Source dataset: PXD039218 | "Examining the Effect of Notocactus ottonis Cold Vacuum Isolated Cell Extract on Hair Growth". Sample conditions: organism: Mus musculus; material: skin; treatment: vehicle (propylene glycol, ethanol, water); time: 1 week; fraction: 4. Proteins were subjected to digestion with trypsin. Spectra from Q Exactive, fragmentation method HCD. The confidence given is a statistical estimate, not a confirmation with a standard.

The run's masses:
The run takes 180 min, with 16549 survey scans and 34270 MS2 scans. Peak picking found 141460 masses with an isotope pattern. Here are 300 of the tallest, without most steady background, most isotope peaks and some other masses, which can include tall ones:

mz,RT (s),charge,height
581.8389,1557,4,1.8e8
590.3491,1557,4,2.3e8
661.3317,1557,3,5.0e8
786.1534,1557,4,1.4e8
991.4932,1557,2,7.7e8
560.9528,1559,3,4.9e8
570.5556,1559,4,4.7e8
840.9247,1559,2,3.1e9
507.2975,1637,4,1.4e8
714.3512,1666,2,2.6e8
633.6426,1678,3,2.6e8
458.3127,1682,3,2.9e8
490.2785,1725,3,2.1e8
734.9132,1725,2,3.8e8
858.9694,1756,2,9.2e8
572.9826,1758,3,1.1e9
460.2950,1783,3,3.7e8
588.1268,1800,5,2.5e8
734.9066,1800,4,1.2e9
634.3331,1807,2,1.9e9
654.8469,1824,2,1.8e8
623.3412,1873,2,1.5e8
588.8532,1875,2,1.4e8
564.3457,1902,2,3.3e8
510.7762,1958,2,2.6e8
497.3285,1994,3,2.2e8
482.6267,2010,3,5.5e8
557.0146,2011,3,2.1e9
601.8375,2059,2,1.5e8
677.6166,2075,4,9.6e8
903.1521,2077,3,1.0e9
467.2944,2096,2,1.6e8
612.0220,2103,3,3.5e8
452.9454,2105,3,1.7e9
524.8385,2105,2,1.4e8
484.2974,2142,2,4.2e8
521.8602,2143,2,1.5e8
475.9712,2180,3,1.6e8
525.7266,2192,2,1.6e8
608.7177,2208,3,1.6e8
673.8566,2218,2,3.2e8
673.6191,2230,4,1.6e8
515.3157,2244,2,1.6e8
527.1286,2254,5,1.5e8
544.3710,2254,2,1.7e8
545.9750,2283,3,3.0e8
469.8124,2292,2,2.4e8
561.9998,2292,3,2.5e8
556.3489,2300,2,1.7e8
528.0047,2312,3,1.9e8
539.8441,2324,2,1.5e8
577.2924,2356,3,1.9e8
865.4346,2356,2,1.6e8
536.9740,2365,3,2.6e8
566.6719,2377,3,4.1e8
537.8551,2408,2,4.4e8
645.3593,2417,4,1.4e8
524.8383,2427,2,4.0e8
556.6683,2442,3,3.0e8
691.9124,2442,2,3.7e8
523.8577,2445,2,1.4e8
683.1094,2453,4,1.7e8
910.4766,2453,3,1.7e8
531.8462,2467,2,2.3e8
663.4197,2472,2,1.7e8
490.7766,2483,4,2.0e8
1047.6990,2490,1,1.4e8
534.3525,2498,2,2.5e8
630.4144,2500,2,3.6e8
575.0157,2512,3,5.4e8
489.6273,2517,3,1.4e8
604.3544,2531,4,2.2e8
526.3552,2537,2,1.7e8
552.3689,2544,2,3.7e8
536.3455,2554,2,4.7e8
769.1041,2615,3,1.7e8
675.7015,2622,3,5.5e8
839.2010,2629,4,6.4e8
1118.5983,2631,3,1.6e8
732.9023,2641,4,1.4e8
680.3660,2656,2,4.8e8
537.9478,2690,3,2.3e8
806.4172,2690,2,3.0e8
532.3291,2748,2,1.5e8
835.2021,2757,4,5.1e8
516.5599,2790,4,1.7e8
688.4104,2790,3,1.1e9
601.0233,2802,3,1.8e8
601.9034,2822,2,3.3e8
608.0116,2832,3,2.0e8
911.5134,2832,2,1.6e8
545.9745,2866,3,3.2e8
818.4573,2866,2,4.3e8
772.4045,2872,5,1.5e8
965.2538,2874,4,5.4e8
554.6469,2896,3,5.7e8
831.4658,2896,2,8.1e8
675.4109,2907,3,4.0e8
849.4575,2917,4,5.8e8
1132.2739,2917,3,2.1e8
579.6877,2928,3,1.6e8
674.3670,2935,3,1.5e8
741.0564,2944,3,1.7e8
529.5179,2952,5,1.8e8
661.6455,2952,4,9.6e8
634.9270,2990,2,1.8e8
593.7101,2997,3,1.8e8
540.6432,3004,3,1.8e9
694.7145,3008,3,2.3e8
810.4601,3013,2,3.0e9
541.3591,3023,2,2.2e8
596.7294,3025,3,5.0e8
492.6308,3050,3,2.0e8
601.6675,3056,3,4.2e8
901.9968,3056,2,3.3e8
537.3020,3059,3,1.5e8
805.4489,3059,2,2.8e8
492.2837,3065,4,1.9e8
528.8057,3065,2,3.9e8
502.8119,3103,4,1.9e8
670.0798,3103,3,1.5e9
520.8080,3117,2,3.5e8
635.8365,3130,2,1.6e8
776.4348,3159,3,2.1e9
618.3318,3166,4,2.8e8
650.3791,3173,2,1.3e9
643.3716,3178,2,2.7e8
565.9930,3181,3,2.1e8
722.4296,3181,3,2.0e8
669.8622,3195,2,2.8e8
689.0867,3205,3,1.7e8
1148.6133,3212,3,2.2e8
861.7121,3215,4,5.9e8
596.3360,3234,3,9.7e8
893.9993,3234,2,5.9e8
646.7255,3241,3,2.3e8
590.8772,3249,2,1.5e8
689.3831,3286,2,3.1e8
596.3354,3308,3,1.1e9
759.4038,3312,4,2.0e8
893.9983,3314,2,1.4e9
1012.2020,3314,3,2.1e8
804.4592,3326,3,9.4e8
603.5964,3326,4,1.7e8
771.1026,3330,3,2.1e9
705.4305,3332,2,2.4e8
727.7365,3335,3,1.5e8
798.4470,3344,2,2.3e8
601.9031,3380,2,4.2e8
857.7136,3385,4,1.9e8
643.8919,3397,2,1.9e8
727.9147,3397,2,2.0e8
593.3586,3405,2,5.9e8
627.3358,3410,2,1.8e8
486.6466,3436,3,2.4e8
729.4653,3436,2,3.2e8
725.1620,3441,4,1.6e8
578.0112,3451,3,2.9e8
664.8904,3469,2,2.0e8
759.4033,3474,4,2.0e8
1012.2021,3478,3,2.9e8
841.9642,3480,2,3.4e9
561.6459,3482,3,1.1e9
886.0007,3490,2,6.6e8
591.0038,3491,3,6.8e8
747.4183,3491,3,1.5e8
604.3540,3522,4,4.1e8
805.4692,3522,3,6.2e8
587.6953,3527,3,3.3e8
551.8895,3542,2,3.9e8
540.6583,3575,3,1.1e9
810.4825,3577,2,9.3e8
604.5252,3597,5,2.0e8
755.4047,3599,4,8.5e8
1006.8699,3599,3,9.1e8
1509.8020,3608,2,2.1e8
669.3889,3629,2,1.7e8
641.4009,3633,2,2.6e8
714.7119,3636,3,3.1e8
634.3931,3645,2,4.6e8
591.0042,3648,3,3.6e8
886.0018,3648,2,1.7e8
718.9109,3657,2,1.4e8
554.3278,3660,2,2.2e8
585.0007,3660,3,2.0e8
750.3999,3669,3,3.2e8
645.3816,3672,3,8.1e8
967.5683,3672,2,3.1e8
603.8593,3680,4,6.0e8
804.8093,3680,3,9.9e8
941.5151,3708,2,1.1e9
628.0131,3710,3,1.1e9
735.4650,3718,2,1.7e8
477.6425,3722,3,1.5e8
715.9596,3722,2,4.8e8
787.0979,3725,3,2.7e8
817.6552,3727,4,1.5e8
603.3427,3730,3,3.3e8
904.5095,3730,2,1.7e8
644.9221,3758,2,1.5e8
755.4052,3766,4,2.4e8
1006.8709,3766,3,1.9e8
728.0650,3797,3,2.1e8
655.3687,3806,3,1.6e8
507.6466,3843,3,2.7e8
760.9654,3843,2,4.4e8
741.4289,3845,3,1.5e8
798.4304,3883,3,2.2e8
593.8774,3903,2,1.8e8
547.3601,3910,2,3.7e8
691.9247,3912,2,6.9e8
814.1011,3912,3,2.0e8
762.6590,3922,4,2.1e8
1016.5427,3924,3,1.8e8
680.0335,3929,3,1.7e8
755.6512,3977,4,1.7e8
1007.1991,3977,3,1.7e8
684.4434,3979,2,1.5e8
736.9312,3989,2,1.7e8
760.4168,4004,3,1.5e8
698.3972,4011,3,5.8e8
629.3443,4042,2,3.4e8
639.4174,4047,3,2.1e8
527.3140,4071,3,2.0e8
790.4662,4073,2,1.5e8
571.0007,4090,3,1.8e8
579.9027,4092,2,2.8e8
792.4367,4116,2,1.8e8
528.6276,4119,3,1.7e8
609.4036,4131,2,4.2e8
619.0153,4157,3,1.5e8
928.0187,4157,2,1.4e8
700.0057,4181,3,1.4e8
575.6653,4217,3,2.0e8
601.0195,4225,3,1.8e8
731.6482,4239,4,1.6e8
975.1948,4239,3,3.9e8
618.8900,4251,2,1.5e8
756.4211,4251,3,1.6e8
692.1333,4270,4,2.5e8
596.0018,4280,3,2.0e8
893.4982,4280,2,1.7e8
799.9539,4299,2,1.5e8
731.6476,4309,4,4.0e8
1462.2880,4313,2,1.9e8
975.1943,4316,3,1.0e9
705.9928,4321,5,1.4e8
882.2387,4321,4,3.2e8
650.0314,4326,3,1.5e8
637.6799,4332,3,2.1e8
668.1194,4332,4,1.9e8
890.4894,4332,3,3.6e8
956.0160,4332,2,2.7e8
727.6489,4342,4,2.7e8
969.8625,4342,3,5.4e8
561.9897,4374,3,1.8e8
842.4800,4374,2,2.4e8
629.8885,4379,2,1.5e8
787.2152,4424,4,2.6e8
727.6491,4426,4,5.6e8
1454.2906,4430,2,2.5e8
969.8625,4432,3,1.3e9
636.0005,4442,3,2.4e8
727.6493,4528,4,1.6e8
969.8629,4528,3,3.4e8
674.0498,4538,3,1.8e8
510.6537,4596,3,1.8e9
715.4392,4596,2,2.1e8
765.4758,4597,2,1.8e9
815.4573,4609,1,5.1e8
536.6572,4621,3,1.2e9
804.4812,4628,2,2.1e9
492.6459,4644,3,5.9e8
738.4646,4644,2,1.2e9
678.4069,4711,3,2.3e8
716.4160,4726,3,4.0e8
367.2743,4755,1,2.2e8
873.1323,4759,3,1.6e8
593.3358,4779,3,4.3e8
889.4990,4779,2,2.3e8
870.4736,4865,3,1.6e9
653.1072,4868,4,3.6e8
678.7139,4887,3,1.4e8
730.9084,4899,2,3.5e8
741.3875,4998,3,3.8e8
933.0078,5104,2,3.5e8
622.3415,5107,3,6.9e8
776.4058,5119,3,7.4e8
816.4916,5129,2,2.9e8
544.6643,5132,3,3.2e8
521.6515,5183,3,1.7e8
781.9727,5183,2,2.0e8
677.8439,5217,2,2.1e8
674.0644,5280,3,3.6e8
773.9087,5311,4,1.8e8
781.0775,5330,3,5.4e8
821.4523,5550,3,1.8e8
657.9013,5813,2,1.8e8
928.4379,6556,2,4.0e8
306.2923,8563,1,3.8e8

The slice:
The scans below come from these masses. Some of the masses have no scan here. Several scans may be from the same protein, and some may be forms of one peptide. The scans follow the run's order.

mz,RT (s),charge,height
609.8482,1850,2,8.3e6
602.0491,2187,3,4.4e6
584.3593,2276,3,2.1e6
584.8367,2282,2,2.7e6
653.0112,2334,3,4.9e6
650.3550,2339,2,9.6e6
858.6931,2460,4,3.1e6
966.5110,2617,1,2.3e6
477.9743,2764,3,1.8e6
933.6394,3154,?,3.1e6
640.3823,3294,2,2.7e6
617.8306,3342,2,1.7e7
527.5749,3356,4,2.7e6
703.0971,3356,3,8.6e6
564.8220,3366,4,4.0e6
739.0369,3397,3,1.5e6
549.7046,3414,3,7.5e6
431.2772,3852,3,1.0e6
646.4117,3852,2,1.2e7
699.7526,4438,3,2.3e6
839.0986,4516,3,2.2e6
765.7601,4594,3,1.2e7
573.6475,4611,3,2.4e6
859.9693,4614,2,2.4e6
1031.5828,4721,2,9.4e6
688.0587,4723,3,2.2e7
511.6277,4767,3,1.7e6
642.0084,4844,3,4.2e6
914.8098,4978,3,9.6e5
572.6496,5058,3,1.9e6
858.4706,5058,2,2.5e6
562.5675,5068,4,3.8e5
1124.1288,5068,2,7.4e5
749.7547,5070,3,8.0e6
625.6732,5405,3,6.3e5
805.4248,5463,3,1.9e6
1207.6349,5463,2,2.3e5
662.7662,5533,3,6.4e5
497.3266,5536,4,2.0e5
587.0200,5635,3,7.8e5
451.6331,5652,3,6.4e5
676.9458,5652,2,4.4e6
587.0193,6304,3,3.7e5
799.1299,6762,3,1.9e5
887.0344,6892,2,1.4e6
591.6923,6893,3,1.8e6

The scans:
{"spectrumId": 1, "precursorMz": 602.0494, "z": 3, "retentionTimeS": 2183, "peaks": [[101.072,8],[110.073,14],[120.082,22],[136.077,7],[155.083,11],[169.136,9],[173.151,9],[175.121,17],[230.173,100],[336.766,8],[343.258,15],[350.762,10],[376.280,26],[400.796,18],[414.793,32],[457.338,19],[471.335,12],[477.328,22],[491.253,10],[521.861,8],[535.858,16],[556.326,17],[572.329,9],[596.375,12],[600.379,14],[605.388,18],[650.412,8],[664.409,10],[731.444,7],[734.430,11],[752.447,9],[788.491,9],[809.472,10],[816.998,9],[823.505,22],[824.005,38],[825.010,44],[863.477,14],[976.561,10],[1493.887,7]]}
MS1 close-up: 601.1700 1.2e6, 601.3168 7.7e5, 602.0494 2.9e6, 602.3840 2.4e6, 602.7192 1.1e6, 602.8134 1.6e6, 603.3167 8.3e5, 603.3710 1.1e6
Peptide: [TMT6plex]-LK[TMT6plex]QIEEQTK[TMT6plex]
Certainty: confident
Ions assigned:
y1 376.280
y2 477.328
y3 605.388
y4 734.430
y5 863.477
y6 976.561
y8++ 731.444
b1 343.258
b2++ 350.762
b3++ 414.793
b4++ 471.335
b5++ 535.858
b6++ 600.379
b7++ 664.409
precursor-NH3+++ 596.375
imm(Q) 101.072
tag ion 230.173

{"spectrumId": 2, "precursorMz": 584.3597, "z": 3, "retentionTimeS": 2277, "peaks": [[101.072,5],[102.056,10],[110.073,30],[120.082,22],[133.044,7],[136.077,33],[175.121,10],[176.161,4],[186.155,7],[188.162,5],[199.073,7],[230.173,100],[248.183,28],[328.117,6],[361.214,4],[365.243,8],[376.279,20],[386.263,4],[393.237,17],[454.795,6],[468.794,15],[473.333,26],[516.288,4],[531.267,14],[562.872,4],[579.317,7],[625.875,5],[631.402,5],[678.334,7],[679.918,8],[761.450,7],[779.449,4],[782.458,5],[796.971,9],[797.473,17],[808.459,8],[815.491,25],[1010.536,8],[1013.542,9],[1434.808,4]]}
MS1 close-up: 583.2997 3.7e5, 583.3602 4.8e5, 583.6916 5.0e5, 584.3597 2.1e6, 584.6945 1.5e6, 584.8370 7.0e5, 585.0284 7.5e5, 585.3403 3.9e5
Peptide: [TMT6plex]-YWK[TMT6plex]PSGTPK[TMT6plex]
Certainty: confident
Ions assigned:
y1 376.279
y2 473.333
y4 631.402
y6 815.491
y8++ 679.918
b1 393.237
b2 579.317
b3++ 468.794
y6-H2O 797.473
a1 365.243
imm(Y) 136.077
tag ion 230.173

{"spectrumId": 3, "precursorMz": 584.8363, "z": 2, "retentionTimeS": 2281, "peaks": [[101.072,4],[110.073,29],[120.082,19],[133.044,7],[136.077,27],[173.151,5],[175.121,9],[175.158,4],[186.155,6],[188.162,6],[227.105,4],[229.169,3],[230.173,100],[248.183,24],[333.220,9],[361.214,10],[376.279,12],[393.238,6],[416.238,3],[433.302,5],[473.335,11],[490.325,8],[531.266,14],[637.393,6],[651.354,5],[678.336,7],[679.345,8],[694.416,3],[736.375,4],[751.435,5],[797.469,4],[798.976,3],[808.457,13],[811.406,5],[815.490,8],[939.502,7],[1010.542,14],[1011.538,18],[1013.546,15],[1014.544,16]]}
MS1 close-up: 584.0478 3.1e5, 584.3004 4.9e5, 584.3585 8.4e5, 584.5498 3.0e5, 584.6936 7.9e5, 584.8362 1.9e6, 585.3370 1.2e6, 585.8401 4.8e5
Peptide: [TMT6plex]-MGGGFGGK[TMT6plex]
Certainty: confident
Ions assigned:
y1 376.279
y2 433.302
y3 490.325
y4 637.393
y5 694.416
y6 751.435
y7 808.457
b1 361.214
b5 679.345
b6 736.375
a1 333.220
a5 651.354
imm(F) 120.082
tag ion 230.173

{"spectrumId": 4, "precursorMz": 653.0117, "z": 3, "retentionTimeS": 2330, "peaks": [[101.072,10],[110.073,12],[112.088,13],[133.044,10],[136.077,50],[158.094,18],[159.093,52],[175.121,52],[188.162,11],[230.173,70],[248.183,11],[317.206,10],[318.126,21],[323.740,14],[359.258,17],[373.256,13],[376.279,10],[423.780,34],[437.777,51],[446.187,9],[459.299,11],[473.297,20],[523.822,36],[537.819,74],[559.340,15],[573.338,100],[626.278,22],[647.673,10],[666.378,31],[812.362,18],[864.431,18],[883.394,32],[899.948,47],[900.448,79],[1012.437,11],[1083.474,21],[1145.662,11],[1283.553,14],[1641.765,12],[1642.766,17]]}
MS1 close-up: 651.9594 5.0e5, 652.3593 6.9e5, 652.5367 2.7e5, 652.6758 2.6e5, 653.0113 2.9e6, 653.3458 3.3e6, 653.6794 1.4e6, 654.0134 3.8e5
Peptide: [TMT6plex]-SK[TMT6plex]AEAEAWYQC[Carbamidomethyl]R
Certainty: confident
Ions assigned:
y1 175.121
y4 626.278
y5 812.362
y6 883.394
y7 1012.437
y8 1083.474
y10 1283.553
b1 317.206
b3++ 373.256
b4++ 437.777
b5++ 473.297
b6++ 537.819
b7 1145.662
b7++ 573.338
b8++ 666.378
y1-NH3 158.094
y2-NH3 318.126
y3-NH3 446.187
imm(Q) 101.072
imm(R-NH3) 112.088
imm(C(cam)) 133.044
imm(Y) 136.077
imm(W) 159.093
tag ion 230.173

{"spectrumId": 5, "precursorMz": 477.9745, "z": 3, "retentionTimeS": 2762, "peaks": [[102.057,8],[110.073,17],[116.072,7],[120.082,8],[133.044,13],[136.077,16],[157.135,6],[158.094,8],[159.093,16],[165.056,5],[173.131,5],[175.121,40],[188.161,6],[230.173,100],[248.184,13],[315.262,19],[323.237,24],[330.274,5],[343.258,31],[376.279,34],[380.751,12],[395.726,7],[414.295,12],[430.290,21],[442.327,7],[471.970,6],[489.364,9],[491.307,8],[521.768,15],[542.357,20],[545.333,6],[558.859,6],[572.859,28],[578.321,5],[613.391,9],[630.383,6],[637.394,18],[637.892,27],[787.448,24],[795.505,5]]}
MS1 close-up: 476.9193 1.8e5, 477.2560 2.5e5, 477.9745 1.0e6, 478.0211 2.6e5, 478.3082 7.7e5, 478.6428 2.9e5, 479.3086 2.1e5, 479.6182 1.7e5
Peptide: [TMT6plex]-LSIEDK[TMT6plex]IR
Certainty: confident
Ions assigned:
y1 175.121
y3++ 323.237
y4++ 380.751
y7++ 545.333
b1 343.258
b2 430.290
b5 787.448
b6++ 572.859
y1-NH3 158.094
a1 315.262
precursor-H2O+++ 471.970
imm(E) 102.057
tag ion 230.173

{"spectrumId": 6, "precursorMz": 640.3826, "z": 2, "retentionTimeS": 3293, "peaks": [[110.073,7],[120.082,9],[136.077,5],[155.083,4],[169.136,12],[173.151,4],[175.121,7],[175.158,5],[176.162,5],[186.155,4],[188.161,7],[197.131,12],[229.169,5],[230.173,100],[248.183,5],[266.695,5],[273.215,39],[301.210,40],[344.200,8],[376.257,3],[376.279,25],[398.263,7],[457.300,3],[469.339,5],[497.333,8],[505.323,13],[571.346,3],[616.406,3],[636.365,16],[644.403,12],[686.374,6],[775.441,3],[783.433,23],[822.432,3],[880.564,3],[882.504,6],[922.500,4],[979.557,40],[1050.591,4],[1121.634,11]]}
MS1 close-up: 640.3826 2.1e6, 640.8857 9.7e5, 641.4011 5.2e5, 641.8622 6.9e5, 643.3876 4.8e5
Peptide: [TMT6plex]-APVFMEK[TMT6plex]
Certainty: confident
Ions assigned:
y1 376.279
y2 505.323
y3 636.365
y4 783.433
y5 882.504
y6 979.557
b1 301.210
b2 398.263
b3 497.333
b4 644.403
b5 775.441
a1 273.215
a3 469.339
a4 616.406
int PV-CO 169.136
int PV 197.131
int PVF 344.200
imm(F) 120.082
tag ion 230.173

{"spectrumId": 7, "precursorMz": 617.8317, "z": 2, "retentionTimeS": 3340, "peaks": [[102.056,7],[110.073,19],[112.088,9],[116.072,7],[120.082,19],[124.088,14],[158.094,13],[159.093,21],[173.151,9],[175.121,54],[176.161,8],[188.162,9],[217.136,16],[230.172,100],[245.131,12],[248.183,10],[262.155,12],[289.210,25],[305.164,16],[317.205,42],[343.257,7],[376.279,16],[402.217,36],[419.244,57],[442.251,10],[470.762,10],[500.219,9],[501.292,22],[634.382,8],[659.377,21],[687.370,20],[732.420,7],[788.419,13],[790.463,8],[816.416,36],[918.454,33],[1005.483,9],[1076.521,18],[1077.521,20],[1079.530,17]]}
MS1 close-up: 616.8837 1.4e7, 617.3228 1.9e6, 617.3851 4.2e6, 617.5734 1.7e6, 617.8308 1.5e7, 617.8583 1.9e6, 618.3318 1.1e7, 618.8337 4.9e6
Peptide: [TMT6plex]-SPSWEPFR
Certainty: confident
Ions assigned:
y1 175.121
y3 419.244
y7 918.454
b1 317.205
b3 501.292
b4 687.370
b5 816.416
y1-NH3 158.094
y2-NH3 305.164
y3-NH3 402.217
a1 289.210
a4 659.377
a5 788.419
int PF-CO 217.136
int PF 245.131
int PSWE 500.219
imm(E) 102.056
imm(R-NH3) 112.088
imm(F) 120.082
imm(W) 159.093
tag ion 230.172

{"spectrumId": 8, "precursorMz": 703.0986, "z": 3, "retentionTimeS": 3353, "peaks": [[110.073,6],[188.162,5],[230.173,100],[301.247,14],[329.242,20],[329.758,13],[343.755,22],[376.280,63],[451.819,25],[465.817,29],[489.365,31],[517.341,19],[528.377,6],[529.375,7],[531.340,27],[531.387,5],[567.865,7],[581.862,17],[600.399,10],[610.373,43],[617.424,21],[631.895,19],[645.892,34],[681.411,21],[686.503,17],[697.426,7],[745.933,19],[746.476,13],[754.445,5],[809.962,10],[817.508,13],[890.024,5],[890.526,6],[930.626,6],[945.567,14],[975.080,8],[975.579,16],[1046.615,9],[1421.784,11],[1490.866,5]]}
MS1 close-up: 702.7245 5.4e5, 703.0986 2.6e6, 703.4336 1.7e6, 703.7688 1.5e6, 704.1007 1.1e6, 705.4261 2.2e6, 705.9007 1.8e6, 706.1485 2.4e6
Peptide: [TMT6plex]-VK[TMT6plex]PFMTGAAEQIK[TMT6plex]
Certainty: confident
Ions assigned:
y1 376.280
y2 489.365
y3 617.424
y5 817.508
y7 945.567
y8 1046.615
y11 1421.784
y12++ 890.024
b1 329.242
b2 686.503
b2++ 343.755
b4 930.626
b4++ 465.817
b5++ 531.340
b6++ 581.862
b7++ 610.373
b8++ 645.892
b9++ 681.411
b10 1490.866
b10++ 745.933
b11++ 809.962
y3-NH3 600.399
a1 301.247
precursor-NH3+++ 697.426
tag ion 230.173
y12++ iso1 890.526

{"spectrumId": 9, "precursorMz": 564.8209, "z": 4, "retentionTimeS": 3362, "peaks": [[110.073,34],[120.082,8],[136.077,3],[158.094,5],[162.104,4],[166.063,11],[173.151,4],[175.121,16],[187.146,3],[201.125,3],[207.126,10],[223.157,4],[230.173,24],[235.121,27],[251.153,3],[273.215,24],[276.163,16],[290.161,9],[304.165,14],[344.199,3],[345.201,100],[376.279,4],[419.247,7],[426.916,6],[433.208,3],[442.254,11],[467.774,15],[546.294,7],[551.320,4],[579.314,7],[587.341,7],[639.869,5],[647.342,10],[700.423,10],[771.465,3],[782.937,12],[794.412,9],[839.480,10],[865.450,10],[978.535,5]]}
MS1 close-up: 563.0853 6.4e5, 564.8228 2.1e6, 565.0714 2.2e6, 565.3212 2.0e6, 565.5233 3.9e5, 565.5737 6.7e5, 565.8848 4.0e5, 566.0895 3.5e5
Peptide: [TMT6plex]-DPHLNK[TMT6plex]DLAFTLEER
Certainty: confident
Ions assigned:
y1 175.121
y2 304.165
y3 433.208
y4 546.294
y5 647.342
y6 794.412
y7 865.450
y8 978.535
y11++ 782.937
y12++ 839.480
b1 345.201
b2 442.254
b3 579.314
b3++ 290.161
b7++ 639.869
b7+++ 426.916
y1-NH3 158.094
a3 551.320
int PH-CO 207.126
int HL-CO 223.157
int PH 235.121
int HL 251.153
int NK[TMT6plex]D 587.341
int LNK[TMT6plex]D 700.423
imm(H) 110.073
imm(F) 120.082
tag ion 230.173

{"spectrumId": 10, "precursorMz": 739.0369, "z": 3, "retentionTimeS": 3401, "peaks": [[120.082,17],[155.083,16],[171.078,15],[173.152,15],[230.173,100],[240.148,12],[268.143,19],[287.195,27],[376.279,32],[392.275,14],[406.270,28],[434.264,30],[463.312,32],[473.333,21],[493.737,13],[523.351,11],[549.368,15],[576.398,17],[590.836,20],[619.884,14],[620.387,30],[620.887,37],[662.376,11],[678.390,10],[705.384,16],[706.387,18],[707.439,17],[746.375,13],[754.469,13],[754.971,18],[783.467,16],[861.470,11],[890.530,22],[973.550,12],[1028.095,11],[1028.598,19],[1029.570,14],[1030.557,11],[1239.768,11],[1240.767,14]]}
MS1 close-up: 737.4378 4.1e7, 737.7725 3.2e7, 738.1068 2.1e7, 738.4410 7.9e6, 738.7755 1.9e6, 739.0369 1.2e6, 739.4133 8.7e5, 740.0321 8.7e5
Peptide: [TMT6plex]-LGC[Carbamidomethyl]GEGGC[Carbamidomethyl]GAC[Carbamidomethyl]TVMISK[TMT6plex]
Certainty: probable
Ions assigned:
y1 376.279
y2 463.312
y3 576.398
y4 707.439
b5 746.375
y6-NH3 890.530
tag ion 230.173

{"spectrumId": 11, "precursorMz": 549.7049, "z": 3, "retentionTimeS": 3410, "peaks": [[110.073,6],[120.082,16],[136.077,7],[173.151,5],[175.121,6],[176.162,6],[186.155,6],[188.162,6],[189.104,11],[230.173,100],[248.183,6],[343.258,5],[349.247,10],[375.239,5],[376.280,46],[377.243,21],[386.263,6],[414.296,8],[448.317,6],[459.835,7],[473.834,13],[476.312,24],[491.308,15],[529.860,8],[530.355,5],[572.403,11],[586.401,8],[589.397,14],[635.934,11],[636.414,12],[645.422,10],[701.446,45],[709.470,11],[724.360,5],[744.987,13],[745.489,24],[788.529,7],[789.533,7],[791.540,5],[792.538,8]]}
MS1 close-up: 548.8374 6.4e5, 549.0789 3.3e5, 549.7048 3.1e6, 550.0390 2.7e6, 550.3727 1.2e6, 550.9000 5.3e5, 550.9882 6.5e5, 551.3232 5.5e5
Peptide: [TMT6plex]-FVIK[TMT6plex]PIDK[TMT6plex]
Certainty: confident
Ions assigned:
y1 376.280
y2 491.308
y4 701.446
y5++ 529.860
y6++ 586.401
y7++ 635.934
b1 377.243
b2 476.312
b3 589.397
b4++ 473.834
b7++ 636.414
a1 349.247
a2 448.317
imm(F) 120.082
tag ion 230.173

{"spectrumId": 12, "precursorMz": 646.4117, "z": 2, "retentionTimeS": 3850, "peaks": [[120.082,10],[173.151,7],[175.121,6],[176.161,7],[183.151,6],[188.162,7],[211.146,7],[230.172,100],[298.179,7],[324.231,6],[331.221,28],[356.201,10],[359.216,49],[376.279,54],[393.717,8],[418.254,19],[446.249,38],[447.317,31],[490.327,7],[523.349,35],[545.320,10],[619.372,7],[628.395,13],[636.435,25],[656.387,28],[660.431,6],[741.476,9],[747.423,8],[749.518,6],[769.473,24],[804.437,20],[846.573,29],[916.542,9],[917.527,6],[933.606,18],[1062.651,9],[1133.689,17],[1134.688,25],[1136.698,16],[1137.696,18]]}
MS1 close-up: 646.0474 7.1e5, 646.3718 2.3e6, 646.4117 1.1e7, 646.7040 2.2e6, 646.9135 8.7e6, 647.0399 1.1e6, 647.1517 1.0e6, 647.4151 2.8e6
Peptide: [TMT6plex]-ESPLLFK[TMT6plex]
Certainty: confident
Ions assigned:
y1 376.279
y2 523.349
y3 636.435
y4 749.518
y5 846.573
y6 933.606
b1 359.216
b2 446.249
b4 656.387
b5 769.473
b6 916.542
a1 331.221
a2 418.254
a4 628.395
a5 741.476
int PL-CO 183.151
int PL 211.146
int SPL 298.179
int PLL 324.231
imm(F) 120.082
tag ion 230.172
Likely also present: [TMT6plex]-DTVTTGLTGAMNVAK[TMT6plex], 3+, precursor 646.37. Ions: y2 447.317, b3 545.320, y4 660.431, b6 804.437, b7 917.527

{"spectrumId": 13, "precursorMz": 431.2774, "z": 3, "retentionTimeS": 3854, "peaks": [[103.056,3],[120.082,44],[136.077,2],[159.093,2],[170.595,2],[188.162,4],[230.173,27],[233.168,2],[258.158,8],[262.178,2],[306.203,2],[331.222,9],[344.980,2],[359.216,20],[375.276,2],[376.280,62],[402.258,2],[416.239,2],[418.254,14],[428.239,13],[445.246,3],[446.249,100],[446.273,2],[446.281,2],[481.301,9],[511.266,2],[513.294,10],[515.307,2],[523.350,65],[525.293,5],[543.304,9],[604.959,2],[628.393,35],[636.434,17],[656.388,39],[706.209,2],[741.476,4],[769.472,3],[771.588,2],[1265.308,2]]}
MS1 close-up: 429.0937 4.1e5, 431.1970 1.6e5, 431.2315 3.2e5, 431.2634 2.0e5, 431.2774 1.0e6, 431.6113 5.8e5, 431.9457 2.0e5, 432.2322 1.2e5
Same neutral mass as scan 12, at another charge and at about the same time. Recurring here: that scan's b1, b2, b4, b5, y1, y2 and y3.
Peptide: [TMT6plex]-ESPLLFK[TMT6plex]
Certainty: confident
Ions assigned:
y1 376.280
y2 523.350
y2++ 262.178
y3 636.434
b1 359.216
b2 446.249
b3 543.304
b4 656.388
b5 769.472
b2-H2O 428.239
b3-H2O 525.293
a1 331.222
a2 418.254
a3 515.307
a4 628.393
a5 741.476
imm(F) 120.082
tag ion 230.173

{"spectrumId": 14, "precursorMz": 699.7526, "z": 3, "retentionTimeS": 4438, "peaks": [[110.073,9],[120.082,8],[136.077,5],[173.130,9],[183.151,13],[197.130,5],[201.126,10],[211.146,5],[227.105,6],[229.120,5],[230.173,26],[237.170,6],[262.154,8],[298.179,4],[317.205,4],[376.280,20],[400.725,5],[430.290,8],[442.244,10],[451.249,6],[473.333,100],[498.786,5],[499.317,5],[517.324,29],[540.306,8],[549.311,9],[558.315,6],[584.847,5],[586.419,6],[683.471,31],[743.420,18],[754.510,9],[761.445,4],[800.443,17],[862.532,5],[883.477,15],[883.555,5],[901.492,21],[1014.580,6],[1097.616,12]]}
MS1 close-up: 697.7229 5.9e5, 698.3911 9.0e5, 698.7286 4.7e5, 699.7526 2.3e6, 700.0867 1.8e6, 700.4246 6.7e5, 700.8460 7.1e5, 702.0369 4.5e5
Peptide: [TMT6plex]-SLSPEGTLTVEAPLPK[TMT6plex]
Certainty: confident
Ions assigned:
y1 376.280
y2 473.333
y2++ 237.170
y3 586.419
y4 683.471
y5 754.510
y6 883.555
b1 317.205
b2 430.290
b3 517.324
b5 743.420
b6 800.443
b7 901.492
b8 1014.580
b3-H2O 499.317
b7-H2O 883.477
b9-H2O 1097.616
int LS-CO 173.130
int PL-CO 183.151
int LS 201.126
int PL 211.146
int PE 227.105
int VE 229.120
int LSP 298.179
tag ion 230.173

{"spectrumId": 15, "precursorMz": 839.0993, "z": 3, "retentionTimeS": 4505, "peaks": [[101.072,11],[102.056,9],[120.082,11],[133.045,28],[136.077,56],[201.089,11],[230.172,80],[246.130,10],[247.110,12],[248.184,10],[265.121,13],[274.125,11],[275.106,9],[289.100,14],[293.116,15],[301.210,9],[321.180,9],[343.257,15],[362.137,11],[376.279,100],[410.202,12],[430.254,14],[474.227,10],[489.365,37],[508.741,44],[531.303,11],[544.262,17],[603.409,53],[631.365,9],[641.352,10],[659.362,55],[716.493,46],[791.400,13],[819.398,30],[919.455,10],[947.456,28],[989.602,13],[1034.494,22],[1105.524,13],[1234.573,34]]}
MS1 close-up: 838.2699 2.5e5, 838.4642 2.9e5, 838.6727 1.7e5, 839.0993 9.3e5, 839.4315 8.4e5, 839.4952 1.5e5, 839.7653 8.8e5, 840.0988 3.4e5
Peptide: [TMT6plex]-AETQC[Carbamidomethyl]QSAEYEC[Carbamidomethyl]LLNIK[TMT6plex]
Certainty: confident
Ions assigned:
y1 376.279
y2 489.365
y3 603.409
y4 716.493
b1 301.210
b2 430.254
b3 531.303
b4 659.362
b5 819.398
b6 947.456
b7 1034.494
b8 1105.524
b9 1234.573
a4 631.365
a5 791.400
a6 919.455
int AE 201.089
int C[Carbamidomethyl]L-CO 246.130
int EY-CO 265.121
int C[Carbamidomethyl]L 274.125
int EY-H2O 275.106
int QC[Carbamidomethyl] 289.100
int EY 293.116
imm(Q) 101.072
imm(E) 102.056
imm(C(cam)) 133.045
imm(Y) 136.077
tag ion 230.172

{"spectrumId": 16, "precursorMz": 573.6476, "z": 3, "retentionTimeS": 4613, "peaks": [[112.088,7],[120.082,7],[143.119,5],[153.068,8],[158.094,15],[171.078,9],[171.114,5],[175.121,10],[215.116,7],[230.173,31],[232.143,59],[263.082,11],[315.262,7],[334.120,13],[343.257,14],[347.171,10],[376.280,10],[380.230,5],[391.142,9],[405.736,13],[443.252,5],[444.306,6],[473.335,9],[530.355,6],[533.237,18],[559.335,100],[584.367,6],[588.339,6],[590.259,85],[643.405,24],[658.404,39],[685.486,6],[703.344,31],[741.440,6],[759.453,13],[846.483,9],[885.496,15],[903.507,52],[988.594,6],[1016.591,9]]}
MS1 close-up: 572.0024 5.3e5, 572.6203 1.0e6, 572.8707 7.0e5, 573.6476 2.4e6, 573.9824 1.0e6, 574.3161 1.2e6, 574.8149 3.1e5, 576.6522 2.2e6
Peptide: [TMT6plex]-ITDVTSGLLGGEDGR
Certainty: confident
Ions assigned:
y1 175.121
y2 232.143
y3 347.171
y5 533.237
y6 590.259
y7 703.344
b1 343.257
b2 444.306
b3 559.335
b4 658.404
b5 759.453
b6 846.483
b7 903.507
b8 1016.591
y1-NH3 158.094
y2-NH3 215.116
b5-H2O 741.440
b7-H2O 885.496
a1 315.262
a8 988.594
int GL-CO 143.119
int GL 171.114
imm(R-NH3) 112.088
tag ion 230.173

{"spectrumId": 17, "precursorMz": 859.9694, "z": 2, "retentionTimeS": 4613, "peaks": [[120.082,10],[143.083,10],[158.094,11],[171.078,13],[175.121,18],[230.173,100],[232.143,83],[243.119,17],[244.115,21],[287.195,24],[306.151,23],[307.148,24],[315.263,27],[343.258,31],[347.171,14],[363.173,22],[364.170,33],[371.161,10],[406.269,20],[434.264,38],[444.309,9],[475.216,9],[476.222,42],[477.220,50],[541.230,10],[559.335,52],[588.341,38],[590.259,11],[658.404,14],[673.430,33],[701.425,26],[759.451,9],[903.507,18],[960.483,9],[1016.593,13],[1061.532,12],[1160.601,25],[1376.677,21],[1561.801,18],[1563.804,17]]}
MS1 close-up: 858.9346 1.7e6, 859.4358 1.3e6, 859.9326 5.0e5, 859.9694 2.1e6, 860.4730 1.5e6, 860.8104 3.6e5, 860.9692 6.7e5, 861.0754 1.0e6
Same neutral mass as scan 16, in a different charge state and at about the same time. Recurring here: scan 16's b4, b5, b7, b8, y1, y2, y3 and y6.
Peptide: [TMT6plex]-ITDVTSGLLGGEDGR
Certainty: confident
Ions assigned:
y1 175.121
y2 232.143
y3 347.171
y6 590.259
y10 960.483
y11 1061.532
y12 1160.601
y14 1376.677
b1 343.258
b2 444.309
b3 559.335
b4 658.404
b5 759.451
b7 903.507
b8 1016.593
y1-NH3 158.094
a1 315.263
tag ion 230.173

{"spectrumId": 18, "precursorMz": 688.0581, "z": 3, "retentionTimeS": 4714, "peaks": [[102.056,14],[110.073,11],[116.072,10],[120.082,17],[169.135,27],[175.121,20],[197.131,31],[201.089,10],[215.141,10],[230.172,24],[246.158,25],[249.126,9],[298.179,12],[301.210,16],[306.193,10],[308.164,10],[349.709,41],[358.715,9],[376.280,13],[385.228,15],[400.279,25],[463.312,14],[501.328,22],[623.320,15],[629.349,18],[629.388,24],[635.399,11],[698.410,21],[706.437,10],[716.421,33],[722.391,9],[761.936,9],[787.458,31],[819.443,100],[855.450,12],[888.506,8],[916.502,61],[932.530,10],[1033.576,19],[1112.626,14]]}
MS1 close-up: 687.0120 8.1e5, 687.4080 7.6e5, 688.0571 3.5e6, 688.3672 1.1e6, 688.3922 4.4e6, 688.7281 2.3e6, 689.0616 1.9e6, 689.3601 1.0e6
Peptide: [TMT6plex]-AVTQSAEITIPVTFEAR
Certainty: confident
Ions assigned:
y1 175.121
y2 246.158
y5 623.320
y6 722.391
y7 819.443
y8 932.530
y9 1033.576
b1 301.210
b2 400.279
b3 501.328
b4 629.388
b5 716.421
b6 787.458
b7 916.502
y11-H2O++ 629.349
b5-H2O 698.410
b9-H2O 1112.626
a7 888.506
int PV-CO 169.135
int PV 197.131
int AE 201.089
int IT 215.141
int TF 249.126
int PVT 298.179
imm(E) 102.056
imm(F) 120.082
tag ion 230.172

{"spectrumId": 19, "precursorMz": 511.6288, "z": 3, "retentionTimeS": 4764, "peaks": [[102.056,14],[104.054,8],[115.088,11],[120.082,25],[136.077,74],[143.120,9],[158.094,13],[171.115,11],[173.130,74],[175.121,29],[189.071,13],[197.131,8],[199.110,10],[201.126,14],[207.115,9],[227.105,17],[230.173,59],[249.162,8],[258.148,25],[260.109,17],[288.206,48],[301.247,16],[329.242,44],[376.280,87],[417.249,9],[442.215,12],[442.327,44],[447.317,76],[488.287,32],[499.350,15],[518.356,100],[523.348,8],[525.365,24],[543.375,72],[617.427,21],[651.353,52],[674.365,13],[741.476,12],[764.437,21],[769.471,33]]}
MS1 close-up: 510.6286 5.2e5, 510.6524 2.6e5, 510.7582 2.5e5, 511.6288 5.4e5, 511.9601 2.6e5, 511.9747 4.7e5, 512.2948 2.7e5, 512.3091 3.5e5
Peptide: SLGMAVEDLVAAK[TMT6plex]
Certainty: confident
Ions assigned:
y1 376.280
y2 447.317
y3 518.356
y4 617.427
b2 201.126
b3 258.148
b5-H2O 442.215
a2 173.130
int GMA 260.109
imm(E) 102.056
imm(M) 104.054
tag ion 230.173

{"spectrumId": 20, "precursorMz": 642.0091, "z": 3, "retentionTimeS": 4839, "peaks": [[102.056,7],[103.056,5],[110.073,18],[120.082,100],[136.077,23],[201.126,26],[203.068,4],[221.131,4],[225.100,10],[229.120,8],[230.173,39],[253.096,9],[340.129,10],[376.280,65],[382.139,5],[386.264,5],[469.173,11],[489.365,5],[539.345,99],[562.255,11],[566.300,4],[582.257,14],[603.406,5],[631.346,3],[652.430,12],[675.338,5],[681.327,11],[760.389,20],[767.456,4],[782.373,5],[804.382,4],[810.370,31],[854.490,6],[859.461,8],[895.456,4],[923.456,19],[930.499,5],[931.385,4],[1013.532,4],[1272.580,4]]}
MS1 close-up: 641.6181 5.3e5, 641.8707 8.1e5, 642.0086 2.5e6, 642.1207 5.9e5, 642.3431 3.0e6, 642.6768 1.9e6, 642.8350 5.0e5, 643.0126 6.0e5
Peptide: DLISHDELFSDIYK[TMT6plex]
Certainty: confident
Ions assigned:
y1 376.280
y2 539.345
y3 652.430
y4 767.456
y5 854.490
b2 229.120
b5 566.300
b6 681.327
b7 810.370
b8 923.456
b11 1272.580
a2 201.126
a7 782.373
a8 895.456
int SD 203.068
int SH 225.100
int HD 253.096
int SHD 340.129
int HDE 382.139
int SHDE 469.173
imm(E) 102.056
imm(H) 110.073
imm(F) 120.082
imm(Y) 136.077
tag ion 230.173

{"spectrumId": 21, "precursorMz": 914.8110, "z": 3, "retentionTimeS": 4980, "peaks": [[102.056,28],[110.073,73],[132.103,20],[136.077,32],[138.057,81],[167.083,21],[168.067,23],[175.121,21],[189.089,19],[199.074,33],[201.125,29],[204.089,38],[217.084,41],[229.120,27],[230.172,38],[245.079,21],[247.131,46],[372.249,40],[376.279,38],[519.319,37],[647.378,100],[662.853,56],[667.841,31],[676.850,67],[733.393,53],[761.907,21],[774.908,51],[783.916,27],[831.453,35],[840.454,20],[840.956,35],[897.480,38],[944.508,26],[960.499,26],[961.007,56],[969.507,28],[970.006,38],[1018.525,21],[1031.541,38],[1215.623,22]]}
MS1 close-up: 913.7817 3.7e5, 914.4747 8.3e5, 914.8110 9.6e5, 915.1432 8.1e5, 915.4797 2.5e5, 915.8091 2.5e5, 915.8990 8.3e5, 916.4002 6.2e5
Peptide: [TMT6plex]-AAFQPEASPSHLTLNSGLVESEDL at M+1
Certainty: confident
Ions assigned:
y1 132.103
y2 247.131
b2 372.249
b3 519.319
b4 647.378
b7 944.508
b8 1031.541
b10 1215.623
b11++ 676.850
b12++ 733.393
b13++ 783.916
b14++ 840.454
b15++ 897.480
b17++ 969.507
y2-H2O 229.120
b11-H2O++ 667.841
b13-H2O++ 774.908
b14-H2O++ 831.453
b17-H2O++ 960.499
int ES-CO 189.089
int ES-H2O 199.074
int ES 217.084
int ED 245.079
imm(E) 102.056
imm(H) 110.073
tag ion 230.172
b14++ iso1 840.956
b17-H2O++ iso1 961.007
b17++ iso1 970.006

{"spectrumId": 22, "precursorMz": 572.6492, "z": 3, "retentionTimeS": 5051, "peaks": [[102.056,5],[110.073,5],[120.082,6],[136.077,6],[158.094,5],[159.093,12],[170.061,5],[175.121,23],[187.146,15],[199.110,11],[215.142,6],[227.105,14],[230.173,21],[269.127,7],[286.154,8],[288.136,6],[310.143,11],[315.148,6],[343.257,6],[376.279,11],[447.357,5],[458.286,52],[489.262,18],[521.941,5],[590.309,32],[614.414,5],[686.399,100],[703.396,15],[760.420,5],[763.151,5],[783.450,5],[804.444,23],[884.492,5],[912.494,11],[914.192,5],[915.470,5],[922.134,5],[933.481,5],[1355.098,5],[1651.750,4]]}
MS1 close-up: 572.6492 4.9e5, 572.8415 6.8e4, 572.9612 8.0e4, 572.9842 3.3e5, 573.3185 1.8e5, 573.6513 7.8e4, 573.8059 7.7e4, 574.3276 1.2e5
Peptide: [TMT6plex]-LDIDPETITWQR
Certainty: confident
Ions assigned:
y1 175.121
y3 489.262
y4 590.309
y5 703.396
y6 804.444
y7 933.481
b1 343.257
b2 458.286
b4 686.399
b5 783.450
b6 912.494
y1-NH3 158.094
y2-NH3 286.154
y7-H2O 915.470
int TI-CO 187.146
int PE-CO 199.110
int TI 215.142
int PE 227.105
int TW 288.136
int WQ 315.148
imm(E) 102.056
imm(W) 159.093
tag ion 230.173

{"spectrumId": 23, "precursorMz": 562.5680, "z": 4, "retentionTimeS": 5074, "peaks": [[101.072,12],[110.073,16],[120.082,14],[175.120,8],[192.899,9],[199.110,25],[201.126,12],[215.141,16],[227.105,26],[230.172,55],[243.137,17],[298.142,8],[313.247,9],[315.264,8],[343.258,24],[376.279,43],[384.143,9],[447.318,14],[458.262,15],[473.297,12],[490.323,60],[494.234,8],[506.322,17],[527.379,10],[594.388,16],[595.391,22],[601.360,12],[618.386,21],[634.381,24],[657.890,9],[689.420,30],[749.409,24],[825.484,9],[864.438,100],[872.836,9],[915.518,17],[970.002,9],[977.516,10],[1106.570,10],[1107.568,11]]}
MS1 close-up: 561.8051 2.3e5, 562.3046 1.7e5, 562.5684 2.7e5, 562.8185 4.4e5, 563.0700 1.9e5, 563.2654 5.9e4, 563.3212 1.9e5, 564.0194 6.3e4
Peptide: [TMT6plex]-IYGADDIELLPEAQNK[TMT6plex]
Certainty: confident
Ions assigned:
y1 376.279
y2 490.323
y3 618.386
y4 689.420
y6 915.518
y6++ 458.262
b1 343.258
b2 506.322
b4 634.381
b5 749.409
b6 864.438
b7 977.516
b8 1106.570
y2-NH3 473.297
y3-NH3 601.360
a1 315.264
int PE-CO 199.110
int IE-CO 215.141
int PE 227.105
int IE 243.137
int PEA 298.142
imm(Q) 101.072
tag ion 230.172
b8 iso1 1107.568

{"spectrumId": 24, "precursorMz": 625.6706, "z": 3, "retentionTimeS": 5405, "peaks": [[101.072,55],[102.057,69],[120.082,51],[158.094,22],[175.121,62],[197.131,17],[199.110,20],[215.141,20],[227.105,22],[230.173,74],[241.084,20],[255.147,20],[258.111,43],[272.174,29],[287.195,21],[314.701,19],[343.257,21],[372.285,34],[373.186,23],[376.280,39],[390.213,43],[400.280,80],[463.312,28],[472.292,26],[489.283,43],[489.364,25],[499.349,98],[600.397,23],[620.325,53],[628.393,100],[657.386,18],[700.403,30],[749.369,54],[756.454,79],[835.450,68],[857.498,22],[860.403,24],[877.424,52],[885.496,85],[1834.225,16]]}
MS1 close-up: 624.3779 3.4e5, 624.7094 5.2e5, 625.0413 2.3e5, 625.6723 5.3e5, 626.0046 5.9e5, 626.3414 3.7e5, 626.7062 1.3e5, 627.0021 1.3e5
Peptide: [TMT6plex]-GIVEQEIQEMVSQR
Certainty: confident
Ions assigned:
y1 175.121
y3 390.213
y4 489.283
y5 620.325
y6 749.369
y7 877.424
b1 287.195
b2 400.280
b3 499.349
b4 628.393
b5 756.454
b6 885.496
y1-NH3 158.094
y3-NH3 373.186
y7-NH3 860.403
a2 372.285
a4 600.397
a6 857.498
int EQ 258.111
imm(Q) 101.072
imm(E) 102.057
tag ion 230.173

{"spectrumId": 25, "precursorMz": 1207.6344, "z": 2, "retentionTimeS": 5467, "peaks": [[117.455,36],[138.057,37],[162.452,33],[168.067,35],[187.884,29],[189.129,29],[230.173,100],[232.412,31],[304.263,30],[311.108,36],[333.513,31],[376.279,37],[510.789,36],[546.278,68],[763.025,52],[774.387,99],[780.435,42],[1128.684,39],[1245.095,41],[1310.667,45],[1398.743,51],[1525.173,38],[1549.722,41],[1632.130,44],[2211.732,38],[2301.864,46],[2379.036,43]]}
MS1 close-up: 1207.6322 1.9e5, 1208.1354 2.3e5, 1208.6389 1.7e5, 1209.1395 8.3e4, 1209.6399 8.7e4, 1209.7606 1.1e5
Peptide: [TMT6plex]-SNDIDLEGFDSVISSTEK[TMT6plex]
Certainty: probable
Ions assigned:
y1 376.279
y5 780.435
y11 1398.743
b3 546.278
b5 774.387
tag ion 230.173

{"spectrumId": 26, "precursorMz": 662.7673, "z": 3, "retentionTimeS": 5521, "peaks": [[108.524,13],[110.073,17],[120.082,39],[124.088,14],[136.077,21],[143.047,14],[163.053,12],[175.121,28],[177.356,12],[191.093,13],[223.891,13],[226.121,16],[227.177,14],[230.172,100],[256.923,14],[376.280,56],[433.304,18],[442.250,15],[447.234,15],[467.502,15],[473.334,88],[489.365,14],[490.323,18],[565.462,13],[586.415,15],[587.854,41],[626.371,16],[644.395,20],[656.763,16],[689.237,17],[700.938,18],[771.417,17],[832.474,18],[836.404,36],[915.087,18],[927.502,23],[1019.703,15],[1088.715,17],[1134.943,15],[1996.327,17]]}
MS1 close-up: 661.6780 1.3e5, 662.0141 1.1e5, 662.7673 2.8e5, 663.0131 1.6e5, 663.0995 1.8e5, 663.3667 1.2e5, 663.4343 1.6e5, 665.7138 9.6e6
Peptide: [TMT6plex]-LMDK[TMT6plex]VELLLPK[TMT6plex]
Certainty: confident
Ions assigned:
y1 376.280
y2 473.334
y3 586.415
b6++ 587.854
b7++ 644.395
b8++ 700.938
precursor-H2O+++ 656.763
tag ion 230.172

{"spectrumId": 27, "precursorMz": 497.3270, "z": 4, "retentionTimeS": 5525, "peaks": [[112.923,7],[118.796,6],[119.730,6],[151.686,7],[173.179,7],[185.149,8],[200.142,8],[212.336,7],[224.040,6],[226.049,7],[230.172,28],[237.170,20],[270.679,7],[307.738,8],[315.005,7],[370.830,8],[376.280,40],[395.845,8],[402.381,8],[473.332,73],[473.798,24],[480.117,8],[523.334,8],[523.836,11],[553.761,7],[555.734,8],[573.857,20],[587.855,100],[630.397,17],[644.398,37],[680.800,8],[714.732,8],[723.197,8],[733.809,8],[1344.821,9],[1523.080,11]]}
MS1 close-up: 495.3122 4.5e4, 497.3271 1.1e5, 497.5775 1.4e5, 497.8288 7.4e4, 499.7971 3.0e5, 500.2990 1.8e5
The same neutral mass as scan 26, at another charge and at about the same time. Recurring here: that scan's b6++, b7++, y1 and y2.
Peptide: [TMT6plex]-LMDK[TMT6plex]VELLLPK[TMT6plex]
Certainty: confident
Ions assigned:
y1 376.280
y2 473.332
y2++ 237.170
b4++ 473.798
b5++ 523.334
b6++ 587.855
b7++ 644.398
tag ion 230.172

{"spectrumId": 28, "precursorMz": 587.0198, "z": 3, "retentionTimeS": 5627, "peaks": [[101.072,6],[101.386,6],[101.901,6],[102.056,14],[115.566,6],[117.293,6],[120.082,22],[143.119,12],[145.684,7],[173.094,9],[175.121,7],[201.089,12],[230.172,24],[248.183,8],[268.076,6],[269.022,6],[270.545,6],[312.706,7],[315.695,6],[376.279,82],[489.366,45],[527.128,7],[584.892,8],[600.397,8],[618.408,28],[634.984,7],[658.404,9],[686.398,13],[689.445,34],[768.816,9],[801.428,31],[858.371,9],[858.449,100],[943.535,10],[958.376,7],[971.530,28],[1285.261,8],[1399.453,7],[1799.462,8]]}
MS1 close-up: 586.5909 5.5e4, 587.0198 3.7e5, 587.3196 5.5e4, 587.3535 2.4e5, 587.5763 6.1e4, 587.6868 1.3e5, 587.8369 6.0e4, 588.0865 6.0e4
Peptide: [TMT6plex]-ELDVDGIVAEIK[TMT6plex]
Certainty: confident
Ions assigned:
y1 376.279
y2 489.366
y3 618.408
y4 689.445
b4 686.398
b5 801.428
b6 858.449
b7 971.530
y3-H2O 600.397
a4 658.404
a7 943.535
int AE-CO 173.094
int AE 201.089
imm(E) 102.056
tag ion 230.172

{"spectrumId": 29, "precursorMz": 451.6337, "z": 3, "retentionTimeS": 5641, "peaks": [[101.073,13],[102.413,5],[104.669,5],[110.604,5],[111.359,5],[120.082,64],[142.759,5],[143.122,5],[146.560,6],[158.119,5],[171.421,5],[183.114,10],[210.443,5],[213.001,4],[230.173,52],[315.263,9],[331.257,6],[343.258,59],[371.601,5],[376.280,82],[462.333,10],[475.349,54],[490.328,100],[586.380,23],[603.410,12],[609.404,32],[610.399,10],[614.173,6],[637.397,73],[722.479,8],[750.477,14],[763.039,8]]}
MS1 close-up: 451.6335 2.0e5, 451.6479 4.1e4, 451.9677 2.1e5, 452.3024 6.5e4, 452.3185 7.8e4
Peptide: [TMT6plex]-LFFLQVK[TMT6plex]
Certainty: confident
Ions assigned:
y1 376.280
y2 475.349
y3 603.410
b1 343.258
b2 490.328
b3 637.397
b4 750.477
y3-NH3 586.380
a1 315.263
a2 462.333
a3 609.404
imm(Q) 101.073
imm(F) 120.082
tag ion 230.173

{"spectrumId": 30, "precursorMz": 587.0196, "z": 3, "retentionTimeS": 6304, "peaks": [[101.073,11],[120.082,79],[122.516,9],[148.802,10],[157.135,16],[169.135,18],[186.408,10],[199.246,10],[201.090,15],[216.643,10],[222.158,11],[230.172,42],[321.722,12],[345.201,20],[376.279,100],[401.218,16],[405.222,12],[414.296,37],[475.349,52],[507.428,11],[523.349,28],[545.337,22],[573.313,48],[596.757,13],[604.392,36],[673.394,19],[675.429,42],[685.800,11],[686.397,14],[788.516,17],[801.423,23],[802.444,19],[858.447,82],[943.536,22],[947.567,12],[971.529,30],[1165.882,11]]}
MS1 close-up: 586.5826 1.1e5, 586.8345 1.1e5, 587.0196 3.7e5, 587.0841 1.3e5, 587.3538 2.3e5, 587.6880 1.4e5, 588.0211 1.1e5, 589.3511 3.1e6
The same precursor as scan 28, but 11 min later. Shared peaks include that scan's b4, b5, b6, b7 and y1.
Peptide: [TMT6plex]-ELDVDGIVAEIK[TMT6plex]
Certainty: probable
Ions assigned:
y1 376.279
y5 788.516
b4 686.397
b5 801.423
b6 858.447
b7 971.529
a7 943.536
tag ion 230.172

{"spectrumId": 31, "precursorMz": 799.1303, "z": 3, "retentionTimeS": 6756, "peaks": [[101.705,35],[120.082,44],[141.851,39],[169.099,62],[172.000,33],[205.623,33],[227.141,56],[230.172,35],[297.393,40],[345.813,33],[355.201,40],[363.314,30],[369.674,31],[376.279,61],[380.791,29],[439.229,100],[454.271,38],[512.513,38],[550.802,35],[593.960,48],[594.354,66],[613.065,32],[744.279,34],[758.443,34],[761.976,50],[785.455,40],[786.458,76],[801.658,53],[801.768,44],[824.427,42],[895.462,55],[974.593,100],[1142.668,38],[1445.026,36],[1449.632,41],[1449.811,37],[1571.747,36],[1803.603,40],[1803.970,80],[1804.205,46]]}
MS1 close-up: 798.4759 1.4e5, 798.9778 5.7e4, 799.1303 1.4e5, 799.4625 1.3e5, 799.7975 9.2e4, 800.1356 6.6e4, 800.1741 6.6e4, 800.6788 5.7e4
Peptide: [TMT6plex]-YAIC[Carbamidomethyl]SALAASALPALVMSK[TMT6plex]
Certainty: possible
Ions assigned:
y1 376.279
y3 594.354
y7 974.593
b5 824.427
b6 895.462
tag ion 230.172

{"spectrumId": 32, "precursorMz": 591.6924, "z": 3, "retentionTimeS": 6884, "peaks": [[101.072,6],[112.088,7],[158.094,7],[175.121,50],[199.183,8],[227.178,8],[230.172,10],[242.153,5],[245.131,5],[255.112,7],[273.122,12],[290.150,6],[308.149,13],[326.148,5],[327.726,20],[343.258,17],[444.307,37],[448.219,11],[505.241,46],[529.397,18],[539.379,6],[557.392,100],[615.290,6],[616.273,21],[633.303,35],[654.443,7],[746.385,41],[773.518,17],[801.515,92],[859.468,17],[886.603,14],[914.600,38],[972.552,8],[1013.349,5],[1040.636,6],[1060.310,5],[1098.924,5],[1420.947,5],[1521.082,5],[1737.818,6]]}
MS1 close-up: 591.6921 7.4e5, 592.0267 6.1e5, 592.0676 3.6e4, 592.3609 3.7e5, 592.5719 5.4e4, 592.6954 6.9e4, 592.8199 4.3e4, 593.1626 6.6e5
Peptide: [TMT6plex]-LTLPFLLLQGSADR
Certainty: confident
Ions assigned:
y1 175.121
y2 290.150
y4 448.219
y5 505.241
y6 633.303
y7 746.385
y8 859.468
y9 972.552
b1 343.258
b2 444.307
b3 557.392
b4 654.443
b5 801.515
b6 914.600
y1-NH3 158.094
y2-NH3 273.122
y6-H2O 615.290
y6-NH3 616.273
y6-H2O++ 308.149
b3-H2O 539.379
a3 529.397
a5 773.518
a6 886.603
int LL-CO 199.183
int LL 227.178
int LQ 242.153
int PF 245.131
imm(Q) 101.072
imm(R-NH3) 112.088
tag ion 230.172

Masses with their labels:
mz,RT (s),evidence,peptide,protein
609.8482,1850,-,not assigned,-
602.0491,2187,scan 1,[TMT6plex]-LK[TMT6plex]QIEEQTK[TMT6plex],Msn
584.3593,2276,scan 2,[TMT6plex]-YWK[TMT6plex]PSGTPK[TMT6plex],Mgll
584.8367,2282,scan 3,[TMT6plex]-MGGGFGGK[TMT6plex],Xdh
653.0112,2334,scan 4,[TMT6plex]-SK[TMT6plex]AEAEAWYQC[Carbamidomethyl]R,Krt82 (or a close relative)
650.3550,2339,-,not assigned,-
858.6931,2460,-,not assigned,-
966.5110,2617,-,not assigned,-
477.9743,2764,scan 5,[TMT6plex]-LSIEDK[TMT6plex]IR,Mthfd1
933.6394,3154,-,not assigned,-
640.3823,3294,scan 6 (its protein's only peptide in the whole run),[TMT6plex]-APVFMEK[TMT6plex],Palld (rests on one peptide)
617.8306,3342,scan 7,[TMT6plex]-SPSWEPFR,Hspb1
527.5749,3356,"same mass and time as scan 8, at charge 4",[TMT6plex]-VK[TMT6plex]PFMTGAAEQIK[TMT6plex],Tpt1
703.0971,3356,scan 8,[TMT6plex]-VK[TMT6plex]PFMTGAAEQIK[TMT6plex],Tpt1
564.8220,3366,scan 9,[TMT6plex]-DPHLNK[TMT6plex]DLAFTLEER,Me1
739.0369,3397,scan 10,[TMT6plex]-LGC[Carbamidomethyl]GEGGC[Carbamidomethyl]GAC[Carbamidomethyl]TVMISK[TMT6plex],Xdh
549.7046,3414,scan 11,[TMT6plex]-FVIK[TMT6plex]PIDK[TMT6plex],Msn (or a close relative)
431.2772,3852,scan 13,[TMT6plex]-ESPLLFK[TMT6plex],Msn
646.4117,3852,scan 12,[TMT6plex]-ESPLLFK[TMT6plex],Msn
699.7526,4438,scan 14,[TMT6plex]-SLSPEGTLTVEAPLPK[TMT6plex],Hspb1
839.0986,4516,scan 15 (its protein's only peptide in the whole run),[TMT6plex]-AETQC[Carbamidomethyl]QSAEYEC[Carbamidomethyl]LLNIK[TMT6plex],Krt24 (or a close relative) (rests on one peptide)
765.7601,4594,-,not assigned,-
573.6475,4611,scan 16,[TMT6plex]-ITDVTSGLLGGEDGR,Gpld1
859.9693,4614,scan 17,[TMT6plex]-ITDVTSGLLGGEDGR,Gpld1
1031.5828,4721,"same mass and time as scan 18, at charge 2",[TMT6plex]-AVTQSAEITIPVTFEAR,Hspb1
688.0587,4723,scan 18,[TMT6plex]-AVTQSAEITIPVTFEAR,Hspb1
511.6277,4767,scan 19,SLGMAVEDLVAAK[TMT6plex],Crym
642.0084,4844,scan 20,DLISHDELFSDIYK[TMT6plex],Tpt1
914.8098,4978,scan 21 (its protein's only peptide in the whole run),[TMT6plex]-AAFQPEASPSHLTLNSGLVESEDL at M+1,Palld (rests on one peptide)
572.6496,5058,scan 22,[TMT6plex]-LDIDPETITWQR,Mthfd1
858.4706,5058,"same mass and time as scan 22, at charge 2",[TMT6plex]-LDIDPETITWQR,Mthfd1
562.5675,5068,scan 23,[TMT6plex]-IYGADDIELLPEAQNK[TMT6plex],Mthfd1
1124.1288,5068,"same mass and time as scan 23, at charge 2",[TMT6plex]-IYGADDIELLPEAQNK[TMT6plex],Mthfd1
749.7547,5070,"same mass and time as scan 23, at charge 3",[TMT6plex]-IYGADDIELLPEAQNK[TMT6plex],Mthfd1
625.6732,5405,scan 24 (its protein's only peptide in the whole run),[TMT6plex]-GIVEQEIQEMVSQR,Htt (rests on one peptide)
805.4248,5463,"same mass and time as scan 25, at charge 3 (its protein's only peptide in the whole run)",[TMT6plex]-SNDIDLEGFDSVISSTEK[TMT6plex],Sh3kbp1 (rests on one peptide)
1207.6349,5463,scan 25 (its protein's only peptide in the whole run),[TMT6plex]-SNDIDLEGFDSVISSTEK[TMT6plex],Sh3kbp1 (rests on one peptide)
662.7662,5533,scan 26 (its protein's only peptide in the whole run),[TMT6plex]-LMDK[TMT6plex]VELLLPK[TMT6plex],Mpc2 (rests on one peptide)
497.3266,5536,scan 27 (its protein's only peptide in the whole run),[TMT6plex]-LMDK[TMT6plex]VELLLPK[TMT6plex],Mpc2 (rests on one peptide)
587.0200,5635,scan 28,[TMT6plex]-ELDVDGIVAEIK[TMT6plex],Krt82 (or a close relative)
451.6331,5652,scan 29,[TMT6plex]-LFFLQVK[TMT6plex],Msn (or a close relative)
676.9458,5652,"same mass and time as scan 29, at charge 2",[TMT6plex]-LFFLQVK[TMT6plex],Msn (or a close relative)
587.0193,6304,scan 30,[TMT6plex]-ELDVDGIVAEIK[TMT6plex],Krt82 (or a close relative)
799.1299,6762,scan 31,[TMT6plex]-YAIC[Carbamidomethyl]SALAASALPALVMSK[TMT6plex] (uncertain),"Rpl4, if the peptide is right"
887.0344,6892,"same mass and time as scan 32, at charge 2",[TMT6plex]-LTLPFLLLQGSADR,Mgll
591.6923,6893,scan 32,[TMT6plex]-LTLPFLLLQGSADR,Mgll

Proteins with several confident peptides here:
- Scans 1, 11, 12, 13 and 29: 4 peptides of Moesin (Msn, P26041, Mus musculus). These scans cover residues 73-79, 101-107, 255-262 and 351-359 of its 577 residues. 2 of the peptides could also come from a close relative.
- Scans 2 and 32: 2 peptides of Monoglyceride lipase (Mgll, O35678, Mus musculus). These scans cover residues 34-42 and 227-240 of its 303 residues.
- Scans 3 and 10: 2 peptides of Xanthine dehydrogenase/oxidase (Xdh, Q00519, Mus musculus). These scans cover residues 44-60 and 797-804 of its 1335 residues.
- Scans 4, 28 and 30: 2 peptides of Keratin, type II cuticular Hb2 (Krt82, Q99M74, Mus musculus). These scans cover residues 280-291 and 301-312 of its 516 residues.
- Scans 5, 22 and 23: 3 peptides of C-1-tetrahydrofolate synthase, cytoplasmic (Mthfd1, Q922D8, Mus musculus). These scans cover residues 521-532, 820-827 and 833-848 of its 935 residues.
- Scans 6 and 21: 2 peptides of Palladin (Palld, Q9ET54, Mus musculus). These scans cover residues 1258-1264 and 1385-1408 of its 1408 residues.
- Scans 7, 14 and 18: 3 peptides of Heat shock protein beta-1 (Hspb1, P14602, Mus musculus). These scans cover residues 13-20 and 160-192 of its 209 residues.
- Scans 8 and 20: 2 peptides of Translationally-controlled tumor protein (Tpt1, P63028, Mus musculus). These scans cover residues 6-19 and 111-123 of its 172 residues.